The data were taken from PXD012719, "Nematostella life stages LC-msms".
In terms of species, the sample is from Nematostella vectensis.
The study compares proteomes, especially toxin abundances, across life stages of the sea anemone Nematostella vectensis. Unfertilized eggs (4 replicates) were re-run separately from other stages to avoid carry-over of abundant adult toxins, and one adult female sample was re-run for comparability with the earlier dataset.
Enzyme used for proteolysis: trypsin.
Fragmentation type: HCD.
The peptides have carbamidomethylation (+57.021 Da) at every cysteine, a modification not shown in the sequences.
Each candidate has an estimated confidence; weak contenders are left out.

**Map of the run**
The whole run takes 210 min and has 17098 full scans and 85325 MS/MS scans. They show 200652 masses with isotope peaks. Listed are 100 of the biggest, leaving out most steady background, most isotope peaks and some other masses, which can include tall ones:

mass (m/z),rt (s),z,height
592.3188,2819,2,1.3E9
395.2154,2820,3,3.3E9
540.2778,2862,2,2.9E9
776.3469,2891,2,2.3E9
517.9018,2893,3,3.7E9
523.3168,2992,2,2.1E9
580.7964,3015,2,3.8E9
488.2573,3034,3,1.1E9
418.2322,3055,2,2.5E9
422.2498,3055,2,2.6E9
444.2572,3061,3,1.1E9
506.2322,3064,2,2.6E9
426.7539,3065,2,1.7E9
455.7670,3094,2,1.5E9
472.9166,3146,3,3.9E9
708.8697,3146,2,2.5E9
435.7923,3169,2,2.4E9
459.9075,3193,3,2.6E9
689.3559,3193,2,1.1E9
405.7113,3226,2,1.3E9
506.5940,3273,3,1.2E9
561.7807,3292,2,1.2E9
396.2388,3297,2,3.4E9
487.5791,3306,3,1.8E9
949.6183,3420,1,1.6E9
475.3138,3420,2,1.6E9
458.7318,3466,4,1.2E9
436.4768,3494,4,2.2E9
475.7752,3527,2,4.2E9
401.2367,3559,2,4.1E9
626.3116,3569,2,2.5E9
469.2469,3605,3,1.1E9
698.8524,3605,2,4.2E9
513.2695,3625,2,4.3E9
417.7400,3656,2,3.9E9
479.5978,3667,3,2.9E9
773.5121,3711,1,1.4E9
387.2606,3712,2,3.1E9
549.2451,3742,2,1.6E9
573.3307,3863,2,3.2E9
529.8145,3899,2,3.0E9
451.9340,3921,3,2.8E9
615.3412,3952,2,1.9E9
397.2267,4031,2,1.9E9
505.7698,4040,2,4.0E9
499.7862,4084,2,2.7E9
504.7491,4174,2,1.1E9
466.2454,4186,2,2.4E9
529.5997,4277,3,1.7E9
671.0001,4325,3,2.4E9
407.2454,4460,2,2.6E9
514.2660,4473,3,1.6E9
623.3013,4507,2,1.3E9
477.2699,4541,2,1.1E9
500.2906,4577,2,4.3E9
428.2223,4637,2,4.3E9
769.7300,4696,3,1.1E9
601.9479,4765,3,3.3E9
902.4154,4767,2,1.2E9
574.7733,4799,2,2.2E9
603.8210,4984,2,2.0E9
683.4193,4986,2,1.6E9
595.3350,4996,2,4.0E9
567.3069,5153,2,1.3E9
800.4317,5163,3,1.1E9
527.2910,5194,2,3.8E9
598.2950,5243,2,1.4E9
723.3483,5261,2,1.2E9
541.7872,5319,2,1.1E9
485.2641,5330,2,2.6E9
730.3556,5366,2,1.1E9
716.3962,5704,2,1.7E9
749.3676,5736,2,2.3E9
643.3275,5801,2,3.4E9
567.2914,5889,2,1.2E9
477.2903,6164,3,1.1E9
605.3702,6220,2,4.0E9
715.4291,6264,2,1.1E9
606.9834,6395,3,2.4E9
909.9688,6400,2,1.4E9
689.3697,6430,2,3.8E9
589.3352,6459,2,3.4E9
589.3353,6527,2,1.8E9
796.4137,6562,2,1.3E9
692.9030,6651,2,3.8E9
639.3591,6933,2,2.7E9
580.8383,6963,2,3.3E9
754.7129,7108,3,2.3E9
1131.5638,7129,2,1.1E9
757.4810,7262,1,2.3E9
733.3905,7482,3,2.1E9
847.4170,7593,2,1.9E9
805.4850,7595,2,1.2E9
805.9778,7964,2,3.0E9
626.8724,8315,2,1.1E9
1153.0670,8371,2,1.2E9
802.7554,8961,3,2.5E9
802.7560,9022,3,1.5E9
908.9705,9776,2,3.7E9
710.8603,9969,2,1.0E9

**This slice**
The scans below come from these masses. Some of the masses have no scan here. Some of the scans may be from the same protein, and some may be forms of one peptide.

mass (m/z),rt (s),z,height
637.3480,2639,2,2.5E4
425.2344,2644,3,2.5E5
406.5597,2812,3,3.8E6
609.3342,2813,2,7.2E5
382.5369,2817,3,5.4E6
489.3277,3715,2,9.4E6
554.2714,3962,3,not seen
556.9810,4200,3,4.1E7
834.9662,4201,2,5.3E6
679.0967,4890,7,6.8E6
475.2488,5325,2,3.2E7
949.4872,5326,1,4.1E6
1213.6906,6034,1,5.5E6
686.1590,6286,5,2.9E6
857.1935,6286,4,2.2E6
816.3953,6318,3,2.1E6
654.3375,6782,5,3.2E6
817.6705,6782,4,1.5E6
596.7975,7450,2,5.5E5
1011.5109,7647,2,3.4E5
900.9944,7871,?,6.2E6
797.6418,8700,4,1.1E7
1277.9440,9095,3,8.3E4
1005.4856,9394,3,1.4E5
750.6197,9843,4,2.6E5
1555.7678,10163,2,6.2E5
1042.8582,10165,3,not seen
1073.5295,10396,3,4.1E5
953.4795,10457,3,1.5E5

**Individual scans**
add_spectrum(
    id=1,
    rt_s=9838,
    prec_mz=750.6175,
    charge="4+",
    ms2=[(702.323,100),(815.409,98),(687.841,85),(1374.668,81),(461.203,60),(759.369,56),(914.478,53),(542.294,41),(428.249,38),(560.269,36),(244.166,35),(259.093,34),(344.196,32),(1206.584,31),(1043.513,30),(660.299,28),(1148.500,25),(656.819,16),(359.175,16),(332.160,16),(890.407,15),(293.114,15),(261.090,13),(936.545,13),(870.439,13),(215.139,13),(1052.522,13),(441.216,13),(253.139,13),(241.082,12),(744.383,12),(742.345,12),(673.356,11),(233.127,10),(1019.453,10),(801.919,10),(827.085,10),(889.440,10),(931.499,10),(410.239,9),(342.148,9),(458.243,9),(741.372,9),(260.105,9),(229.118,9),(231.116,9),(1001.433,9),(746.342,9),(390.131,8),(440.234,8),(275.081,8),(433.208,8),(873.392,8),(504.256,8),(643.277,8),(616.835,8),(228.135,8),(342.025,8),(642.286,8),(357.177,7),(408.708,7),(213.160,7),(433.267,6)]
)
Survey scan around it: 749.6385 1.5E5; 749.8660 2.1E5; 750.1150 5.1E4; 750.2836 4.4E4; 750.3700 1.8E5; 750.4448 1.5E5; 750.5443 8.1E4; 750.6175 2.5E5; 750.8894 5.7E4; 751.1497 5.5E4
Proposed peptide: QMVVSDVMEEFLTIPAYEVLCNPSPK with an M+3 precursor
Match probability: 99%
Fragment assignments:
213.160: int(VL)
215.139: int(LT)
229.118: int(EV)
231.116: int(MV)
241.082: int(EE-H2O)
244.166: y2
259.093: int(EE)
260.105: b2
261.090: int(ME)
275.081: int(CN)
293.114: int(YE)
332.160: int(PAY)
342.148: b3-NH3
359.175: b3
390.131: int(MEE)
410.239: y4-H2O
428.249: y4
440.234: b4-H2O
441.216: b4-NH3
458.243: b4
461.203: int(PAYE)
542.294: y5
560.269: int(PAYEV)
642.286: b6-H2O
643.277: b6-NH3
660.299: b6
673.356: int(PAYEVL)
687.841: y12 2+
702.323: y6
742.345: b7-NH3
744.383: y13 2+
759.369: b7
815.409: y7
873.392: b8-NH3
890.407: b8
914.478: y8
1001.433: b9-H2O
1019.453: b9
1043.513: y9
1148.500: b10
1206.584: y10
1374.668: y12

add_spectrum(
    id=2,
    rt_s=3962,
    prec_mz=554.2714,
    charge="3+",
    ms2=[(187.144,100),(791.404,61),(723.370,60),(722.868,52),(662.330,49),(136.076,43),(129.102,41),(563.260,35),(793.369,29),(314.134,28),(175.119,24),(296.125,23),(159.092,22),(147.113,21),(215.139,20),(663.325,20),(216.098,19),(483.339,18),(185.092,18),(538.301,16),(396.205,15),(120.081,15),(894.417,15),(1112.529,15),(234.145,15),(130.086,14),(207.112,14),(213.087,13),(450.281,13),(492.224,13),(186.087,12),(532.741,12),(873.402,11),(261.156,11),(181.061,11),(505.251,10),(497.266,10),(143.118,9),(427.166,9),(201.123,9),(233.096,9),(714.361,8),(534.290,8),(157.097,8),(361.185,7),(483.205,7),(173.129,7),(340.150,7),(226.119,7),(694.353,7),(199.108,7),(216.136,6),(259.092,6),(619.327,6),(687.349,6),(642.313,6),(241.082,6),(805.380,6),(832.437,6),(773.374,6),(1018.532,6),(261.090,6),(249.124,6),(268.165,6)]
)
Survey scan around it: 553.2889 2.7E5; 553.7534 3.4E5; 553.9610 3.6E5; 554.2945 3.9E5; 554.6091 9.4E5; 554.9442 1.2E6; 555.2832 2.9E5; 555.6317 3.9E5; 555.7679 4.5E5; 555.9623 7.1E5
Proposed peptide: QVLHNMSMWTATNK
Match probability: 90%
Fragment assignments:
129.102: y1-H2O
130.086: y1-NH3
147.113: y1
159.092: Imm-W
261.156: y2
534.290: y5
723.370: b6
793.369: b7-NH3

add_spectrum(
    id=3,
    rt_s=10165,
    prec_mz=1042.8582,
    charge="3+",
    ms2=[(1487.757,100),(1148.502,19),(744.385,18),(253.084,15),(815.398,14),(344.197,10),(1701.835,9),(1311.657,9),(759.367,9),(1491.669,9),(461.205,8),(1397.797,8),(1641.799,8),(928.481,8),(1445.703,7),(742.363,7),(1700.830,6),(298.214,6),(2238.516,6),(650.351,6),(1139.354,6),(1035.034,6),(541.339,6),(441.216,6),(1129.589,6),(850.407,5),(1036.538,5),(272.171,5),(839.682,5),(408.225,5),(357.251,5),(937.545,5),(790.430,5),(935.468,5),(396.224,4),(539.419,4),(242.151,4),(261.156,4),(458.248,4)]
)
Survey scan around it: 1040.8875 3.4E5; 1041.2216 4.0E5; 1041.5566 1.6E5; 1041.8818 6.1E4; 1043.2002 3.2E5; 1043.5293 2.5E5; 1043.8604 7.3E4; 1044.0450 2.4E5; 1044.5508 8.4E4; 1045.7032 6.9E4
Proposed peptide: QMVVSDVM[Oxidation]EEFLTIPAYEVLCNPSPKL with an M+1 precursor
Match probability: 90%
Fragment assignments:
357.251: y3
441.216: b4-NH3
458.248: b4
461.205: int(PAYE)
541.339: y5
744.385: y13 2+
759.367: b7
815.398: y7
928.481: y8
1487.757: y13

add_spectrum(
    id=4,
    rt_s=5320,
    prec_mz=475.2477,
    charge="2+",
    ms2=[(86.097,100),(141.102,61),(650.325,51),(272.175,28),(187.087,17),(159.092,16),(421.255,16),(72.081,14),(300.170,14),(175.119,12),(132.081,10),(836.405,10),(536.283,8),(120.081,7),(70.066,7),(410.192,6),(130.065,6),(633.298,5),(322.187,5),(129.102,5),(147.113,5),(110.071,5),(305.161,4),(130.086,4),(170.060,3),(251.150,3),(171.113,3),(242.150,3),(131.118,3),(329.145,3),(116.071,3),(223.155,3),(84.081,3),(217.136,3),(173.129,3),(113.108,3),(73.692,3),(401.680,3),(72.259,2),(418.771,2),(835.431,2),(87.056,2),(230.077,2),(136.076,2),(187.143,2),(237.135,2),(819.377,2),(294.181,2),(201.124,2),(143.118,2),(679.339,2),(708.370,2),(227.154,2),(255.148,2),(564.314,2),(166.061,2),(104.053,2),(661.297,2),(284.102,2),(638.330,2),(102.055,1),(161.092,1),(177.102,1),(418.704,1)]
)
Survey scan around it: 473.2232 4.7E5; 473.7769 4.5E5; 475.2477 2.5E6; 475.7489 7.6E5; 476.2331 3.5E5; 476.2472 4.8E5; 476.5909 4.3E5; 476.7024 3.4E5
Proposed peptide: LWNDVFR
Match probability: 99%
Fragment assignments:
72.081: Imm-V
86.097: Imm-L/I
87.056: Imm-N
120.081: Imm-F
159.092: Imm-W
175.119: y1
230.077: int(ND)
272.175: a2
300.170: b2
305.161: y2-NH3
322.187: y2
329.145: int(NDV)
410.192: y6-NH3 2+
418.704: y6 2+
421.255: y3
536.283: y4
633.298: y5-NH3
650.325: y5
819.377: y6-NH3
836.405: y6

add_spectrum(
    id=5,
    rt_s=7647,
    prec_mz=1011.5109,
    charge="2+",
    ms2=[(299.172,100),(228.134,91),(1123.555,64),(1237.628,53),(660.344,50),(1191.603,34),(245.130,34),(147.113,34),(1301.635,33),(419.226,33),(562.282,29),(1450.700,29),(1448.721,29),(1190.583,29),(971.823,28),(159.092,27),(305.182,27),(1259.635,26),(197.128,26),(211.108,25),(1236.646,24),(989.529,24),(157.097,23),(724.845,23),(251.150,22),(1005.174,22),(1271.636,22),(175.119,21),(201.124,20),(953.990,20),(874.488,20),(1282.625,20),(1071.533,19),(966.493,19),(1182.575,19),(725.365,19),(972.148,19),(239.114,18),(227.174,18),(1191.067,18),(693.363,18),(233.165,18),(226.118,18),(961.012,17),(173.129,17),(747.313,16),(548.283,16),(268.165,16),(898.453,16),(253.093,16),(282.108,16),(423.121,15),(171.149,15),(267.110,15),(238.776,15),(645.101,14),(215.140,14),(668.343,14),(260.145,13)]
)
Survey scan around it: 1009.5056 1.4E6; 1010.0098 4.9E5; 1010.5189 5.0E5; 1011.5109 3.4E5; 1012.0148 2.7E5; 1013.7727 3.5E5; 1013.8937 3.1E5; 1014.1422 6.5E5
Proposed peptide: no confident match

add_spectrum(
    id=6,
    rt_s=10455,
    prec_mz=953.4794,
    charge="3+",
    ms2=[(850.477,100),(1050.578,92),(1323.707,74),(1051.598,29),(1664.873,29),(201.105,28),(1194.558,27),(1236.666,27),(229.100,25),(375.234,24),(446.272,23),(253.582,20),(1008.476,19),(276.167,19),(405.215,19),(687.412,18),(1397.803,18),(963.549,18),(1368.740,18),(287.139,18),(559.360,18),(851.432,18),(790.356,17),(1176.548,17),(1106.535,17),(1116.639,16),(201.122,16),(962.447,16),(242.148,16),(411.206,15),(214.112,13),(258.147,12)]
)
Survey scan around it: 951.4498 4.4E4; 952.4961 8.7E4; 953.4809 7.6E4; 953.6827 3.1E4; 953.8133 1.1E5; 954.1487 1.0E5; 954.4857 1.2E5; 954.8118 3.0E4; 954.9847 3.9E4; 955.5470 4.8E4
Proposed peptide: QLYPEDFGMIPMISWSLYQLAVTR
Match probability: 99%
Fragment assignments:
201.105: int(PM-CO)
201.122: int(IS)
229.100: int(PM)
242.148: b2
276.167: y2
375.234: y3
405.215: b3
446.272: y4
559.360: y5
687.412: y6
850.477: y7
963.549: y8
1050.578: y9
1176.548: b10-H2O
1194.558: b10
1236.666: y10
1323.707: y11
1664.873: y14

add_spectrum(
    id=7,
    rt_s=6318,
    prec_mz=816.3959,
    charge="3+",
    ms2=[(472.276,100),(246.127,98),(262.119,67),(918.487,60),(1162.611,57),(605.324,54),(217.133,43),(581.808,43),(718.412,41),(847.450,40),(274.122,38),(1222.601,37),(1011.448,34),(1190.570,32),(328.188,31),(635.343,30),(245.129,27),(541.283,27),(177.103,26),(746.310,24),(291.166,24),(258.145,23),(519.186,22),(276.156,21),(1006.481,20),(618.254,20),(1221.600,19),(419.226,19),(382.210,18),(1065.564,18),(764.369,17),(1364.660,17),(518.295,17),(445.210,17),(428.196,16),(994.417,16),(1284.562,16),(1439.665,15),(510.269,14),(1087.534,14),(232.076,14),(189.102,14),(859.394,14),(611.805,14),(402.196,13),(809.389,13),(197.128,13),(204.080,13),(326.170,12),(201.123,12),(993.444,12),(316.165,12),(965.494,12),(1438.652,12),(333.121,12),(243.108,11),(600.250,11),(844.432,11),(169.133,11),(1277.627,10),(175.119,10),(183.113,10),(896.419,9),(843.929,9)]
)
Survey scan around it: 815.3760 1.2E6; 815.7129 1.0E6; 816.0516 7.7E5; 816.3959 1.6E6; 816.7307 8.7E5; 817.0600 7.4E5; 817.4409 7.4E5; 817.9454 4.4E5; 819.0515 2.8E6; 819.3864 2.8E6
Proposed peptide: CLPGINQNGQSDPFAELSVQGSK with an M+1 precursor
Match probability: 98%
Fragment assignments:
246.127: a2
274.122: b2
291.166: y3
316.165: int(PFA)
382.210: int(PGIN)
402.196: y4-NH3
419.226: y4
428.196: b4
445.210: int(PFAE)
510.269: int(PGINQ)
518.295: y5
541.283: b5
581.808: y11 2+
605.324: y6
718.412: y7
847.450: y8
896.419: y17 2+
918.487: y9
1065.564: y10
1162.611: y11
1277.627: y12
1284.562: b12
1364.660: y13

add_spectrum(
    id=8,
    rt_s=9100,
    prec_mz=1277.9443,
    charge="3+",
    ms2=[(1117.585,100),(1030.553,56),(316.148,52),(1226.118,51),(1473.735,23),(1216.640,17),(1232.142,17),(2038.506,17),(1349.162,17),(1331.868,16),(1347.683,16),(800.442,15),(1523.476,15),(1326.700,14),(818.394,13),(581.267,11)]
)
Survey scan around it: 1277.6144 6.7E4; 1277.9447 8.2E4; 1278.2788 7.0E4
Proposed peptide: SDLFFCDYSLMPLFVQENYLMVSPSQASGDLKK with an M+2 precursor
Match probability: 60%
Fragment assignments:
316.148: b3
1030.553: y10
1117.585: y11
1216.640: y12
1226.118: y22 2+
1347.683: y13

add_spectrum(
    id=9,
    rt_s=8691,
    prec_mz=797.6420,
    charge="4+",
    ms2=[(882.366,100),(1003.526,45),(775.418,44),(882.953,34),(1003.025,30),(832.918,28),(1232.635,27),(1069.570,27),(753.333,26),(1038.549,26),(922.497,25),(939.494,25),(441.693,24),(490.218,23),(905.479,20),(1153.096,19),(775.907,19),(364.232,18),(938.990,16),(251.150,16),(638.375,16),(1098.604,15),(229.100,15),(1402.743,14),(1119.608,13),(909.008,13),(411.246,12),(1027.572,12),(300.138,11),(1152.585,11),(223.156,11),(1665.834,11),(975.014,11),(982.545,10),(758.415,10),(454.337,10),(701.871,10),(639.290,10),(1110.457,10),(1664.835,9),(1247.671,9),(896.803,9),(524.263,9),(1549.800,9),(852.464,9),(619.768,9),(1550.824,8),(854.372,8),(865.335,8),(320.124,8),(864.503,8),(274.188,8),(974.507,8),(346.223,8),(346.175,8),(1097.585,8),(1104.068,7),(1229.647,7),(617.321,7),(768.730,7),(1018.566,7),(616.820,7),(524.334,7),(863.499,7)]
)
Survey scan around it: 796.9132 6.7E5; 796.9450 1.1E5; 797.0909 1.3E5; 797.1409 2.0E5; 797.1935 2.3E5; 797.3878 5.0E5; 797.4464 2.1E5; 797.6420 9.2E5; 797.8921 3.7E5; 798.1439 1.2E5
Proposed peptide: HIICDNEPMAGALVDFGLYFFHNLHVR with an M+2 precursor
Match probability: 99%
Fragment assignments:
223.156: a2
229.100: int(PM)
251.150: b2
274.188: y2
300.138: int(PMA)
320.124: int(DFG)
346.223: b3-H2O
364.232: b3
411.246: y3
441.693: b7 2+
490.218: b8 2+
524.263: b4
524.334: y4
616.820: y9 2+
617.321: y9 2+ isotope
619.768: b11 2+
638.375: y5
639.290: b5
701.871: y11 2+
753.333: b6
758.415: y6-NH3
768.730: y20 3+
775.418: y6
832.918: y13 2+
882.366: b7
905.479: y7-NH3
922.497: y7
938.990: y15 2+
939.494: y15 2+ isotope
974.507: y16 2+
975.014: y16 2+ isotope
1003.025: y17 2+
1003.526: y17 2+ isotope
1038.549: y18 2+
1069.570: y8
1104.068: y19 2+
1110.457: b9
1152.585: y20 2+
1153.096: y20 2+ isotope
1232.635: y9
1402.743: y11
1549.800: y12
1664.835: y13
1665.834: y13 isotope

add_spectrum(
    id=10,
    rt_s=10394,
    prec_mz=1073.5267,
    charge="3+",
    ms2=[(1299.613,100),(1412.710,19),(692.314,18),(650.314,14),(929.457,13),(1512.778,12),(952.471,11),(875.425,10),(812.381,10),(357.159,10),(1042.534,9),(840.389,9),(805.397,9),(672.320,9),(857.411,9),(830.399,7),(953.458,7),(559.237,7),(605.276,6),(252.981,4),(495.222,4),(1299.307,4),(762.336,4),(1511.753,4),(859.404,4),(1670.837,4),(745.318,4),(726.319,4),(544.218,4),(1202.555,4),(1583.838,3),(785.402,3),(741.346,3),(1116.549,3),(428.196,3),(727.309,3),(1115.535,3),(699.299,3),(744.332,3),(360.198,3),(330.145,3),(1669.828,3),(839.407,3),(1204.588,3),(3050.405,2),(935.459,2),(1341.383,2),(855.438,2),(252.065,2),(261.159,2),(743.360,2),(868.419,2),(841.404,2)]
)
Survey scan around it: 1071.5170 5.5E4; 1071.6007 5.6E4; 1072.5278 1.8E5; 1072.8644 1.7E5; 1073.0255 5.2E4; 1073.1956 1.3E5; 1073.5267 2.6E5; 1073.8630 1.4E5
Proposed peptide: SNSSWSLLPMQAMLSAVIPSYFISGGMGQR with an M+3 precursor
Match probability: 70%
Alternative assignments: SNSSWSLLPMQ[Deamidated]AMLSAVIPSYFISGGMGQR with an M+2 precursor (15%)
Fragment assignments for the leading candidate:
261.159: int(FI)
357.159: int(PMQ)
360.198: y3
428.196: int(PMQA)
495.222: int(PSYF)
544.218: b5-H2O
559.237: int(PMQAM)
605.276: y6
650.314: y12 2+
672.320: int(PMQAML)
692.314: y7
744.332: b7-H2O
745.318: b7-NH3
762.336: b7
805.397: y8
857.411: b8-H2O
875.425: b8
935.459: y9-NH3
952.471: y9
1115.535: y10
1202.555: y11
1299.613: y12
1412.710: y13
1511.753: y14
1669.828: y16
1670.837: y16 isotope

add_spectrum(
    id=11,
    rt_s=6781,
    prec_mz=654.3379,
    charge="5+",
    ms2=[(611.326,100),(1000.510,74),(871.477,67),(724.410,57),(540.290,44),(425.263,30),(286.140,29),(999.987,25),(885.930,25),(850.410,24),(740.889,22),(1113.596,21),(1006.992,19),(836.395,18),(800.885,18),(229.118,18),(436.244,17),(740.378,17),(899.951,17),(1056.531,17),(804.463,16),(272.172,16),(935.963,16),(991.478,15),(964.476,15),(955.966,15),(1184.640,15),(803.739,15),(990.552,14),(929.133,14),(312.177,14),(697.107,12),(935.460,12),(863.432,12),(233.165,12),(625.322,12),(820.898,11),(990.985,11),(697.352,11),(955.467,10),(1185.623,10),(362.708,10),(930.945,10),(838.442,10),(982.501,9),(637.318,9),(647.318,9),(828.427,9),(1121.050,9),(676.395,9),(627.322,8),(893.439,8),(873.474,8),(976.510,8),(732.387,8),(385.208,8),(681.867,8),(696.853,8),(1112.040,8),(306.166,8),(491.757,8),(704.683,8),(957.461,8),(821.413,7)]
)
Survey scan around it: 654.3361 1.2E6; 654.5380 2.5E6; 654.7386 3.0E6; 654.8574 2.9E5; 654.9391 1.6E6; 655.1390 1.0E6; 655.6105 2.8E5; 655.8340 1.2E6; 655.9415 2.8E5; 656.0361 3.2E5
Proposed peptide: GVEVVSDVHPDHAHILSYQALEFLADLHR
Match probability: 90%
Fragment assignments:
229.118: int(VE)
286.140: b3
306.166: y5 2+
312.177: y2
362.708: y6 2+
385.208: b4
425.263: y3
436.244: y7 2+
491.757: y8-H2O 2+
540.290: y4
611.326: y5
724.410: y6
828.427: y21 3+
838.442: y14 2+
871.477: y7
982.501: y8-H2O
1113.596: y9
1184.640: y10

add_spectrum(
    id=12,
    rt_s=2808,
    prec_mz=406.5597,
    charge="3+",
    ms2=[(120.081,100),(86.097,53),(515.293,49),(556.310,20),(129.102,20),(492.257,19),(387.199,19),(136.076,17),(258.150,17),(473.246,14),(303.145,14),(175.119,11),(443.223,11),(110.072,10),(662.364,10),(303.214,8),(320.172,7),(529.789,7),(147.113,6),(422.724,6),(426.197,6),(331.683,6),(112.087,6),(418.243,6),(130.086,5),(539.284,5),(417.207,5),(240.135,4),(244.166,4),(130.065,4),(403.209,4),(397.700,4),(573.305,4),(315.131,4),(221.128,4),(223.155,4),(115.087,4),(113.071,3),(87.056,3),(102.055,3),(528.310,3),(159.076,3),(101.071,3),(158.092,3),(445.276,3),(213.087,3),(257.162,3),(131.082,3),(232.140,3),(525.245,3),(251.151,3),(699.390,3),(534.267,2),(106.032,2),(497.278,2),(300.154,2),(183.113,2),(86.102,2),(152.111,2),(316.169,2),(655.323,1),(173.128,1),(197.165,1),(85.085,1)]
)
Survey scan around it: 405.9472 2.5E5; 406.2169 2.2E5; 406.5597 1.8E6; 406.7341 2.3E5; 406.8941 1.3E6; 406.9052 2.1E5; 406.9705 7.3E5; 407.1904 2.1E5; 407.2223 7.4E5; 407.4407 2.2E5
Proposed peptide: KQDAIFPDRK
Match probability: 99%
Fragment assignments:
86.097: Imm-L/I
101.071: Imm-Q
112.087: Imm-R-NH3
120.081: b2-H2O 2+
129.102: y1-H2O
130.086: y1-NH3
147.113: y1
152.111: y2 2+
213.087: int(PD)
240.135: b2-NH3
257.162: b2
258.150: y4 2+
300.154: int(DAI)
303.214: y2
315.131: int(QDA)
331.683: y5 2+
418.243: y3
426.197: b4-NH3
443.223: b4
497.278: y4-H2O
515.293: y4
539.284: b5-NH3
556.310: b5
662.364: y5

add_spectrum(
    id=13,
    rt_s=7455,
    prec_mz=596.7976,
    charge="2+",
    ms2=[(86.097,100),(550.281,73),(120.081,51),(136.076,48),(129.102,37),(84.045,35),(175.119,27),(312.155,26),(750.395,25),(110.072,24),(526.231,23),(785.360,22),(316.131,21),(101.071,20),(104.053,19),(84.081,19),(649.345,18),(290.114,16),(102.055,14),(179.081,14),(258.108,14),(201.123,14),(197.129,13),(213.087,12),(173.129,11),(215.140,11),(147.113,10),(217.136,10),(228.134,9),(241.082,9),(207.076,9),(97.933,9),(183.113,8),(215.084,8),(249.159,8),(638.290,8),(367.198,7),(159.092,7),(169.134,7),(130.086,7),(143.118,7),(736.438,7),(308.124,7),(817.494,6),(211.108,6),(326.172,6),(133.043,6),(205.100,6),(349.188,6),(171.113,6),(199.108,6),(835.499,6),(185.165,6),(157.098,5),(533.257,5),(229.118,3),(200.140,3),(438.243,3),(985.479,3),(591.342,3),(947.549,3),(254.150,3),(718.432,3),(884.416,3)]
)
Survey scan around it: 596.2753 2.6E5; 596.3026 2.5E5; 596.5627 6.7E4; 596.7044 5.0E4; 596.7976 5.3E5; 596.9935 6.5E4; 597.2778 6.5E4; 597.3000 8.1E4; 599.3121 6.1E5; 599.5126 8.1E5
Proposed peptide: [Gln->pyro-Glu]-QVTMTVPFMR
Match probability: 99%
Fragment assignments:
84.045: a1
101.071: Imm-Q
104.053: Imm-M
120.081: Imm-F
175.119: y1
183.113: a2
211.108: b2
312.155: b3
526.231: b5-H2O
533.257: y4-NH3
550.281: y4
649.345: y5
750.395: y6

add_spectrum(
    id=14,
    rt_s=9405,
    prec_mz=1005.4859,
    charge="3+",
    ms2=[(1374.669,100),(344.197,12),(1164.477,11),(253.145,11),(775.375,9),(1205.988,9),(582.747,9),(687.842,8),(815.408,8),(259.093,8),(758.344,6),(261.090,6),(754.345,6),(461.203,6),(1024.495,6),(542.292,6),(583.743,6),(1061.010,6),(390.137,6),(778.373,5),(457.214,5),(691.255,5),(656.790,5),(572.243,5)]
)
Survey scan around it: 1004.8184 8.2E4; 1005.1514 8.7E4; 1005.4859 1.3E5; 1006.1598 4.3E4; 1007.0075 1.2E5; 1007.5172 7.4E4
Proposed peptide: QM[Oxidation]VVSDVMEEFLTIPAYEVLCNPSPK with an M+2 precursor
Match probability: 55%
Fragment assignments:
259.093: int(EE)
261.090: int(ME)
457.214: b4-NH3
461.203: int(PAYE)
542.292: y5
687.842: y12 2+
758.344: b7-NH3
775.375: b7
815.408: y7
1164.477: b10
1374.669: y12

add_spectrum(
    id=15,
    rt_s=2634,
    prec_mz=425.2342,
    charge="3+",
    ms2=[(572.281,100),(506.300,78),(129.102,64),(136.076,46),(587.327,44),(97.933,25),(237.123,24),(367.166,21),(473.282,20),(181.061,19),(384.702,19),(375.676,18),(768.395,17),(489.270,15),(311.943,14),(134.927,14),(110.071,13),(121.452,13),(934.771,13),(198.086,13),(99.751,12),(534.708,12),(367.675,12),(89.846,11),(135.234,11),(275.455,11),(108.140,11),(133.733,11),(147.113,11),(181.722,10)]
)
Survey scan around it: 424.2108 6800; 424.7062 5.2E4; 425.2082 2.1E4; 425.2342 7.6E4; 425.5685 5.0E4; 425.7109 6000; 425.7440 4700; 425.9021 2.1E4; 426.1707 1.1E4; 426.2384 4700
Proposed peptide: KITYPVSNHSK
Match probability: 90%
Fragment assignments:
110.071: Imm-H
129.102: y1-H2O
136.076: Imm-Y
147.113: y1
384.702: y7 2+
489.270: b4-NH3
506.300: b4
572.281: y5
768.395: y7

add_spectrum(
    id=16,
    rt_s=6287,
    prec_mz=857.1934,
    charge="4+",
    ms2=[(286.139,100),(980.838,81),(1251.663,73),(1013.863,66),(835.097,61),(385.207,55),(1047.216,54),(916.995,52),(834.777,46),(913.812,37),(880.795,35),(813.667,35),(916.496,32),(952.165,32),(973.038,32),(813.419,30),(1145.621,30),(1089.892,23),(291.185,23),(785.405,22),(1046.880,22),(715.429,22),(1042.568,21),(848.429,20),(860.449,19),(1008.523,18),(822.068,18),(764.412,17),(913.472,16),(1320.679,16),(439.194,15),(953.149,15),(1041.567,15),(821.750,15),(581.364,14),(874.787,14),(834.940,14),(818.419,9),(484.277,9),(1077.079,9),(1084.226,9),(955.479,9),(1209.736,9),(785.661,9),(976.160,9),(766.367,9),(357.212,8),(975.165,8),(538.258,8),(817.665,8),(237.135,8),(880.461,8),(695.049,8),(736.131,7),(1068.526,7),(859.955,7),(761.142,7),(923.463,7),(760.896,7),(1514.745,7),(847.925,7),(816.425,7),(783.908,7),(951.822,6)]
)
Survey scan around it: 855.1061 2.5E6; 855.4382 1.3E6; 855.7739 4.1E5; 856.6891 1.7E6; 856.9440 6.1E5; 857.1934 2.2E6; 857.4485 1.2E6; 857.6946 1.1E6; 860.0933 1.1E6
Proposed peptide: GVEVVSDVHPDHAHILSYQALEFLADLHRR with an M+2 precursor
Match probability: 99%
Fragment assignments:
237.135: int(VH)
286.139: b3
291.185: y4 2+
357.212: a4
385.207: b4
439.194: int(SDVH)
484.277: b5
581.364: y4
785.405: b8
816.425: y13 2+
834.777: y21 3+
859.955: y14 2+
860.449: y14 2+ isotope
880.461: y22 3+
880.795: y22 3+ isotope
913.472: y23 3+
913.812: y23 3+ isotope
916.496: y15 2+
916.995: y15 2+ isotope
951.822: y24 3+
952.165: y24 3+ isotope
973.038: y16 2+
980.838: y25 3+
1013.863: y26 3+
1041.567: y17 2+
1046.880: y27 3+
1047.216: y27 3+ isotope
1077.079: y18 2+
1089.892: y28 3+
1145.621: y19 2+
1251.663: y21 2+
1320.679: b24-NH3 2+

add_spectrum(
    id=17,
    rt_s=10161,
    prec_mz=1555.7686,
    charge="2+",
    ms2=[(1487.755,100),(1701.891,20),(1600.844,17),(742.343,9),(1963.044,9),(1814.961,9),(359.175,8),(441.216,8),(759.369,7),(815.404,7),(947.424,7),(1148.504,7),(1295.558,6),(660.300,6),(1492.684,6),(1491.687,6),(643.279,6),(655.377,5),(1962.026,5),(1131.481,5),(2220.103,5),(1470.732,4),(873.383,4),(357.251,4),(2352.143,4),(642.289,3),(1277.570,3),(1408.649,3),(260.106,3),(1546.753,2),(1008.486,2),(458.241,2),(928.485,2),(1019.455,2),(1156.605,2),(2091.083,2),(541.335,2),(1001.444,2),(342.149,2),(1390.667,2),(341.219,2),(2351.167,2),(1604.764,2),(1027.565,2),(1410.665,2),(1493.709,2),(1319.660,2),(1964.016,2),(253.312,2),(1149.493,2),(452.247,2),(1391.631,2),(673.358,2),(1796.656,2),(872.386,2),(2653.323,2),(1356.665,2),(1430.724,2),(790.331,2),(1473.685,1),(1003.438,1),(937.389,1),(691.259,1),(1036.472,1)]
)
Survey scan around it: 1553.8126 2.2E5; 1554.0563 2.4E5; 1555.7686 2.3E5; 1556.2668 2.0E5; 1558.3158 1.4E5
Proposed peptide: QMVVSDVMEEFLTIPAYEVLCNPSPKL with an M+1 precursor
Match probability: 99%
Fragment assignments:
260.106: b2
342.149: b3-NH3
357.251: y3
359.175: b3
441.216: b4-NH3
458.241: b4
541.335: y5
642.289: b6-H2O
643.279: b6-NH3
655.377: y6
660.300: b6
673.358: int(PAYEVL)
742.343: b7-NH3
759.369: b7
815.404: y7
873.383: b8-NH3
928.485: y8
1001.444: b9-H2O
1019.455: b9
1027.565: y9
1131.481: b10-NH3
1148.504: b10
1156.605: y10
1277.570: b11-H2O
1295.558: b11
1319.660: y11
1391.631: b12-NH3
1408.649: b12
1470.732: y13-NH3
1487.755: y13
1491.687: b13-H2O
1492.684: b13-NH3
1546.753: precursor-NH3 2+
1600.844: y14
1604.764: b14-H2O
1701.891: y15
1814.961: y16
1962.026: y17
1963.044: y17 isotope
2091.083: y18
2220.103: y19
2351.167: y20

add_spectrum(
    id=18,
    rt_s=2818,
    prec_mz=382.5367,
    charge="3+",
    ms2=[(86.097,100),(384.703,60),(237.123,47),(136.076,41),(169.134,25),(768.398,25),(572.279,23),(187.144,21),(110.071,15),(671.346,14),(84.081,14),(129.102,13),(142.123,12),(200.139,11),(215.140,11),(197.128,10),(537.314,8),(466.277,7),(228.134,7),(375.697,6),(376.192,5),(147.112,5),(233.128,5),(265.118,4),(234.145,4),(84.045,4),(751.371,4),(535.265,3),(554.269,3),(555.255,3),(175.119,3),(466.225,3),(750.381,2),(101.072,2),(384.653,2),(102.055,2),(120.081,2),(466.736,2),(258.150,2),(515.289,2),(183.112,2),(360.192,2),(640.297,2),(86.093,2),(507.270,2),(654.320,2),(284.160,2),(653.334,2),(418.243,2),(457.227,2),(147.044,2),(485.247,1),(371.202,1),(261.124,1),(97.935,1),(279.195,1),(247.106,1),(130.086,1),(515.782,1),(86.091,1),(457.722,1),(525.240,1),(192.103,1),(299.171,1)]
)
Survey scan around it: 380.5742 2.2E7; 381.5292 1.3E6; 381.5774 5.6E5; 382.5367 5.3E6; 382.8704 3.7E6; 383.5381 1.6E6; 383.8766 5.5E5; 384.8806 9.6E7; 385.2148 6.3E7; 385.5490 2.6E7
Compared with scan 15, the neutral mass is about 128.09 Da lighter. The peaks in common include that scan's y1, y5, y7 and y7 2+.
Proposed peptide: ITYPVSNHSK
Match probability: 99%
Fragment assignments:
84.081: Imm-K-NH3
86.097: Imm-L/I
110.071: Imm-H
129.102: y1-H2O
130.086: y1-NH3
136.076: Imm-Y
147.112: y1
187.144: a2
197.128: b2-H2O
215.140: b2
233.128: int(YP-CO)
234.145: y2
237.123: int(TY-CO)
247.106: int(TY-H2O)
261.124: int(YP)
265.118: int(TY)
284.160: int(PVS)
360.192: b3-H2O
371.202: y3
375.697: y7-H2O 2+
376.192: y7-NH3 2+
384.703: y7 2+
457.227: y8-H2O 2+
457.722: y8-NH3 2+
485.247: y4
535.265: int(PVSNH)
554.269: y5-H2O
555.255: y5-NH3
572.279: y5
653.334: y6-H2O
654.320: y6-NH3
671.346: y6
751.371: y7-NH3
768.398: y7

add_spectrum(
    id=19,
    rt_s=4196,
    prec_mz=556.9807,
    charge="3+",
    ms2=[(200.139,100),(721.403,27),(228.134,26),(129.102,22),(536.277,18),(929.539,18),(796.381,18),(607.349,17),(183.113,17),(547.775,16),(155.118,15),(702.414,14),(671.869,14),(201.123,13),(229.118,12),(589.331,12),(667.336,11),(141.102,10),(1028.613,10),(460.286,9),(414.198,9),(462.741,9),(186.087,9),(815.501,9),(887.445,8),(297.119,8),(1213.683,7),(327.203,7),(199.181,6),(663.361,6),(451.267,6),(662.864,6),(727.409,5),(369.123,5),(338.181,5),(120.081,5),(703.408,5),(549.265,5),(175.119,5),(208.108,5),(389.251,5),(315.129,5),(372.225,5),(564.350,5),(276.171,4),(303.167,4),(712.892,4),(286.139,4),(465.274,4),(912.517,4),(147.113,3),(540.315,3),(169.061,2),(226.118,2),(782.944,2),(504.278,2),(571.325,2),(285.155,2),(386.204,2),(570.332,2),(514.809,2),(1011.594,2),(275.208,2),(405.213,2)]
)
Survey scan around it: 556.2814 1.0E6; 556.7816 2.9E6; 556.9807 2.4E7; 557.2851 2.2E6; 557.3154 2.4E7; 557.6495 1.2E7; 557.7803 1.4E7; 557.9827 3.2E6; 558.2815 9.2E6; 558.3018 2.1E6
Proposed peptide: NIVEGQVNLLEANKK
Match probability: 99%
Fragment assignments:
129.102: y1-H2O
147.113: y1
186.087: int(GQ)
200.139: a2
201.123: int(VE-CO)
228.134: b2
229.118: int(VE)
275.208: y2
285.155: int(GQV)
286.139: int(VEG)
297.119: int(EGQ-H2O)
315.129: int(EGQ)
327.203: b3
372.225: y3-NH3
389.251: y3
414.198: int(VEGQ)
460.286: y4
465.274: y8 2+
514.809: y9 2+
571.325: y5-H2O
589.331: y5
607.349: y11 2+
662.864: y12-H2O 2+
663.361: y12-NH3 2+
671.869: y12 2+
702.414: y6
712.892: y13-NH3 2+
721.403: y13 2+
815.501: y7
912.517: y8-NH3
929.539: y8
1028.613: y9
1213.683: y11

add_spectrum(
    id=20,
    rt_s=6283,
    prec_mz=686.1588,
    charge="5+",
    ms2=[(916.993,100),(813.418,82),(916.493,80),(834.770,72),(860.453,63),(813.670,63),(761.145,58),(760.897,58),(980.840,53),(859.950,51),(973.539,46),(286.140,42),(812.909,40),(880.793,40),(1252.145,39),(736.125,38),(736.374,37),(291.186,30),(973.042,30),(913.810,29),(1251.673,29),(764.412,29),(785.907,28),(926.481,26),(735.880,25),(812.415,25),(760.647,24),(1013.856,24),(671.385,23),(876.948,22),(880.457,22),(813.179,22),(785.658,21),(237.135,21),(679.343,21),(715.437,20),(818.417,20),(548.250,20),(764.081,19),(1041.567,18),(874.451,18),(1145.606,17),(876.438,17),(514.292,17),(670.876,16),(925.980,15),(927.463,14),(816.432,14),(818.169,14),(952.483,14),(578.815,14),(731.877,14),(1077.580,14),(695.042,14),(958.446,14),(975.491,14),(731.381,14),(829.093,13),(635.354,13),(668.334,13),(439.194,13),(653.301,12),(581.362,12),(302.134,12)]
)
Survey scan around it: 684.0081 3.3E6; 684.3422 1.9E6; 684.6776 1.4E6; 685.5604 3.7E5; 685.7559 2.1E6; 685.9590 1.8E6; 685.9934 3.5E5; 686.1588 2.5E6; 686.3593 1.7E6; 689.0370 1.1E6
Proposed peptide: GVEVVSDVHPDHAHILSYQALEFLADLHRR with an M+3 precursor
Match probability: 99%
Fragment assignments:
286.140: b3
291.186: y4 2+
302.134: int(VSD)
439.194: int(SDVH)
514.292: y8 2+
578.815: y9 2+
581.362: y4
635.354: y10 2+
670.876: y11 2+
764.081: y19 3+
764.412: y19 3+ isotope
816.432: y13 2+
834.770: y21 3+
859.950: y14 2+
860.453: y14 2+ isotope
880.457: y22 3+
880.793: y22 3+ isotope
916.493: y15 2+
916.993: y15 2+ isotope
973.042: y16 2+
973.539: y16 2+ isotope
980.840: y25 3+
1013.856: y26 3+
1041.567: y17 2+
1145.606: y19 2+

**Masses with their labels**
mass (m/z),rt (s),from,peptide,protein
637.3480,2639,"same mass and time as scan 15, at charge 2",KITYPVSNHSK,Malate synthase (A7RM90)
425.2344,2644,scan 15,KITYPVSNHSK,Malate synthase (A7RM90)
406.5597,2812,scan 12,KQDAIFPDRK,Malate synthase (A7RM90)
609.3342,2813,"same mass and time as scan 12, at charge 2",KQDAIFPDRK,Malate synthase (A7RM90)
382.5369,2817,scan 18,ITYPVSNHSK,Malate synthase (A7RM90)
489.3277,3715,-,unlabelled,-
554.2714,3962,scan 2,QVLHNMSMWTATNK,Replication factor C subunit 1 (A7SUL3)
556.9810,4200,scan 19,NIVEGQVNLLEANKK,Malate synthase (A7RM90)
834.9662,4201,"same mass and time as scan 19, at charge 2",NIVEGQVNLLEANKK,Malate synthase (A7RM90)
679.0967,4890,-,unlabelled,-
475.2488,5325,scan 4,LWNDVFR,Malate synthase (A7RM90)
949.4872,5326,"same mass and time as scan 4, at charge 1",LWNDVFR,Malate synthase (A7RM90)
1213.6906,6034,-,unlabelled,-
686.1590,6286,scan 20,GVEVVSDVHPDHAHILSYQALEFLADLHRR with an M+3 precursor,Malate synthase (A7RM90)
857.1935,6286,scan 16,GVEVVSDVHPDHAHILSYQALEFLADLHRR with an M+2 precursor,Malate synthase (A7RM90)
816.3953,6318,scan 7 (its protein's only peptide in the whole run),CLPGINQNGQSDPFAELSVQGSK with an M+1 precursor,C2 domain-containing protein (A7SHB9) (rests on one peptide)
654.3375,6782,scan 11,GVEVVSDVHPDHAHILSYQALEFLADLHR,Malate synthase (A7RM90)
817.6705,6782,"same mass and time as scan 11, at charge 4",GVEVVSDVHPDHAHILSYQALEFLADLHR,Malate synthase (A7RM90)
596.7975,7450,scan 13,[Gln->pyro-Glu]-QVTMTVPFMR,Malate synthase (A7RM90)
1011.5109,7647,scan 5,unlabelled,-
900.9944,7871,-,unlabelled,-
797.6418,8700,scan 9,HIICDNEPMAGALVDFGLYFFHNLHVR with an M+2 precursor,Malate synthase (A7RM90)
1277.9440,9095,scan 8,SDLFFCDYSLMPLFVQENYLMVSPSQASGDLKK with an M+2 precursor (uncertain),"Replication factor C subunit 1 (A7SUL3), if the peptide is right"
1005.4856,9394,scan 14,QM[Oxidation]VVSDVMEEFLTIPAYEVLCNPSPK with an M+2 precursor (uncertain),"Malate synthase (A7RM90), if the peptide is right"
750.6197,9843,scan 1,QMVVSDVMEEFLTIPAYEVLCNPSPK with an M+3 precursor,Malate synthase (A7RM90)
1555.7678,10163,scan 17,QMVVSDVMEEFLTIPAYEVLCNPSPKL with an M+1 precursor,Malate synthase (A7RM90)
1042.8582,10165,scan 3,QMVVSDVM[Oxidation]EEFLTIPAYEVLCNPSPKL with an M+1 precursor,Malate synthase (A7RM90)
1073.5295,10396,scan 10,SNSSWSLLPMQAMLSAVIPSYFISGGMGQR with an M+3 precursor (uncertain),Replication factor C subunit 1 (A7SUL3)
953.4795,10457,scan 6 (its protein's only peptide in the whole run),QLYPEDFGMIPMISWSLYQLAVTR,Amine oxidase (A7SMM6) (rests on one peptide)

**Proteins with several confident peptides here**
- Scans 1, 3, 4, 9, 11, 12, 13, 15, 16, 17, 18, 19 and 20: 11 peptides of Malate synthase (NEMVEDRAFT_v1g160432, A7RM90). These scans cover residues 8-37, 61-71, 123-137, 171-197, 219-225, 285-304 and 504-530 of its 530 residues. Scan 14 may belong here too.
- Scans 2 and 10: 2 peptides of Replication factor C subunit 1 (NEMVEDRAFT_v1g132328, A7SUL3). These scans cover residues 449-462 and 562-591 of its 793 residues. Scan 8 may belong here too.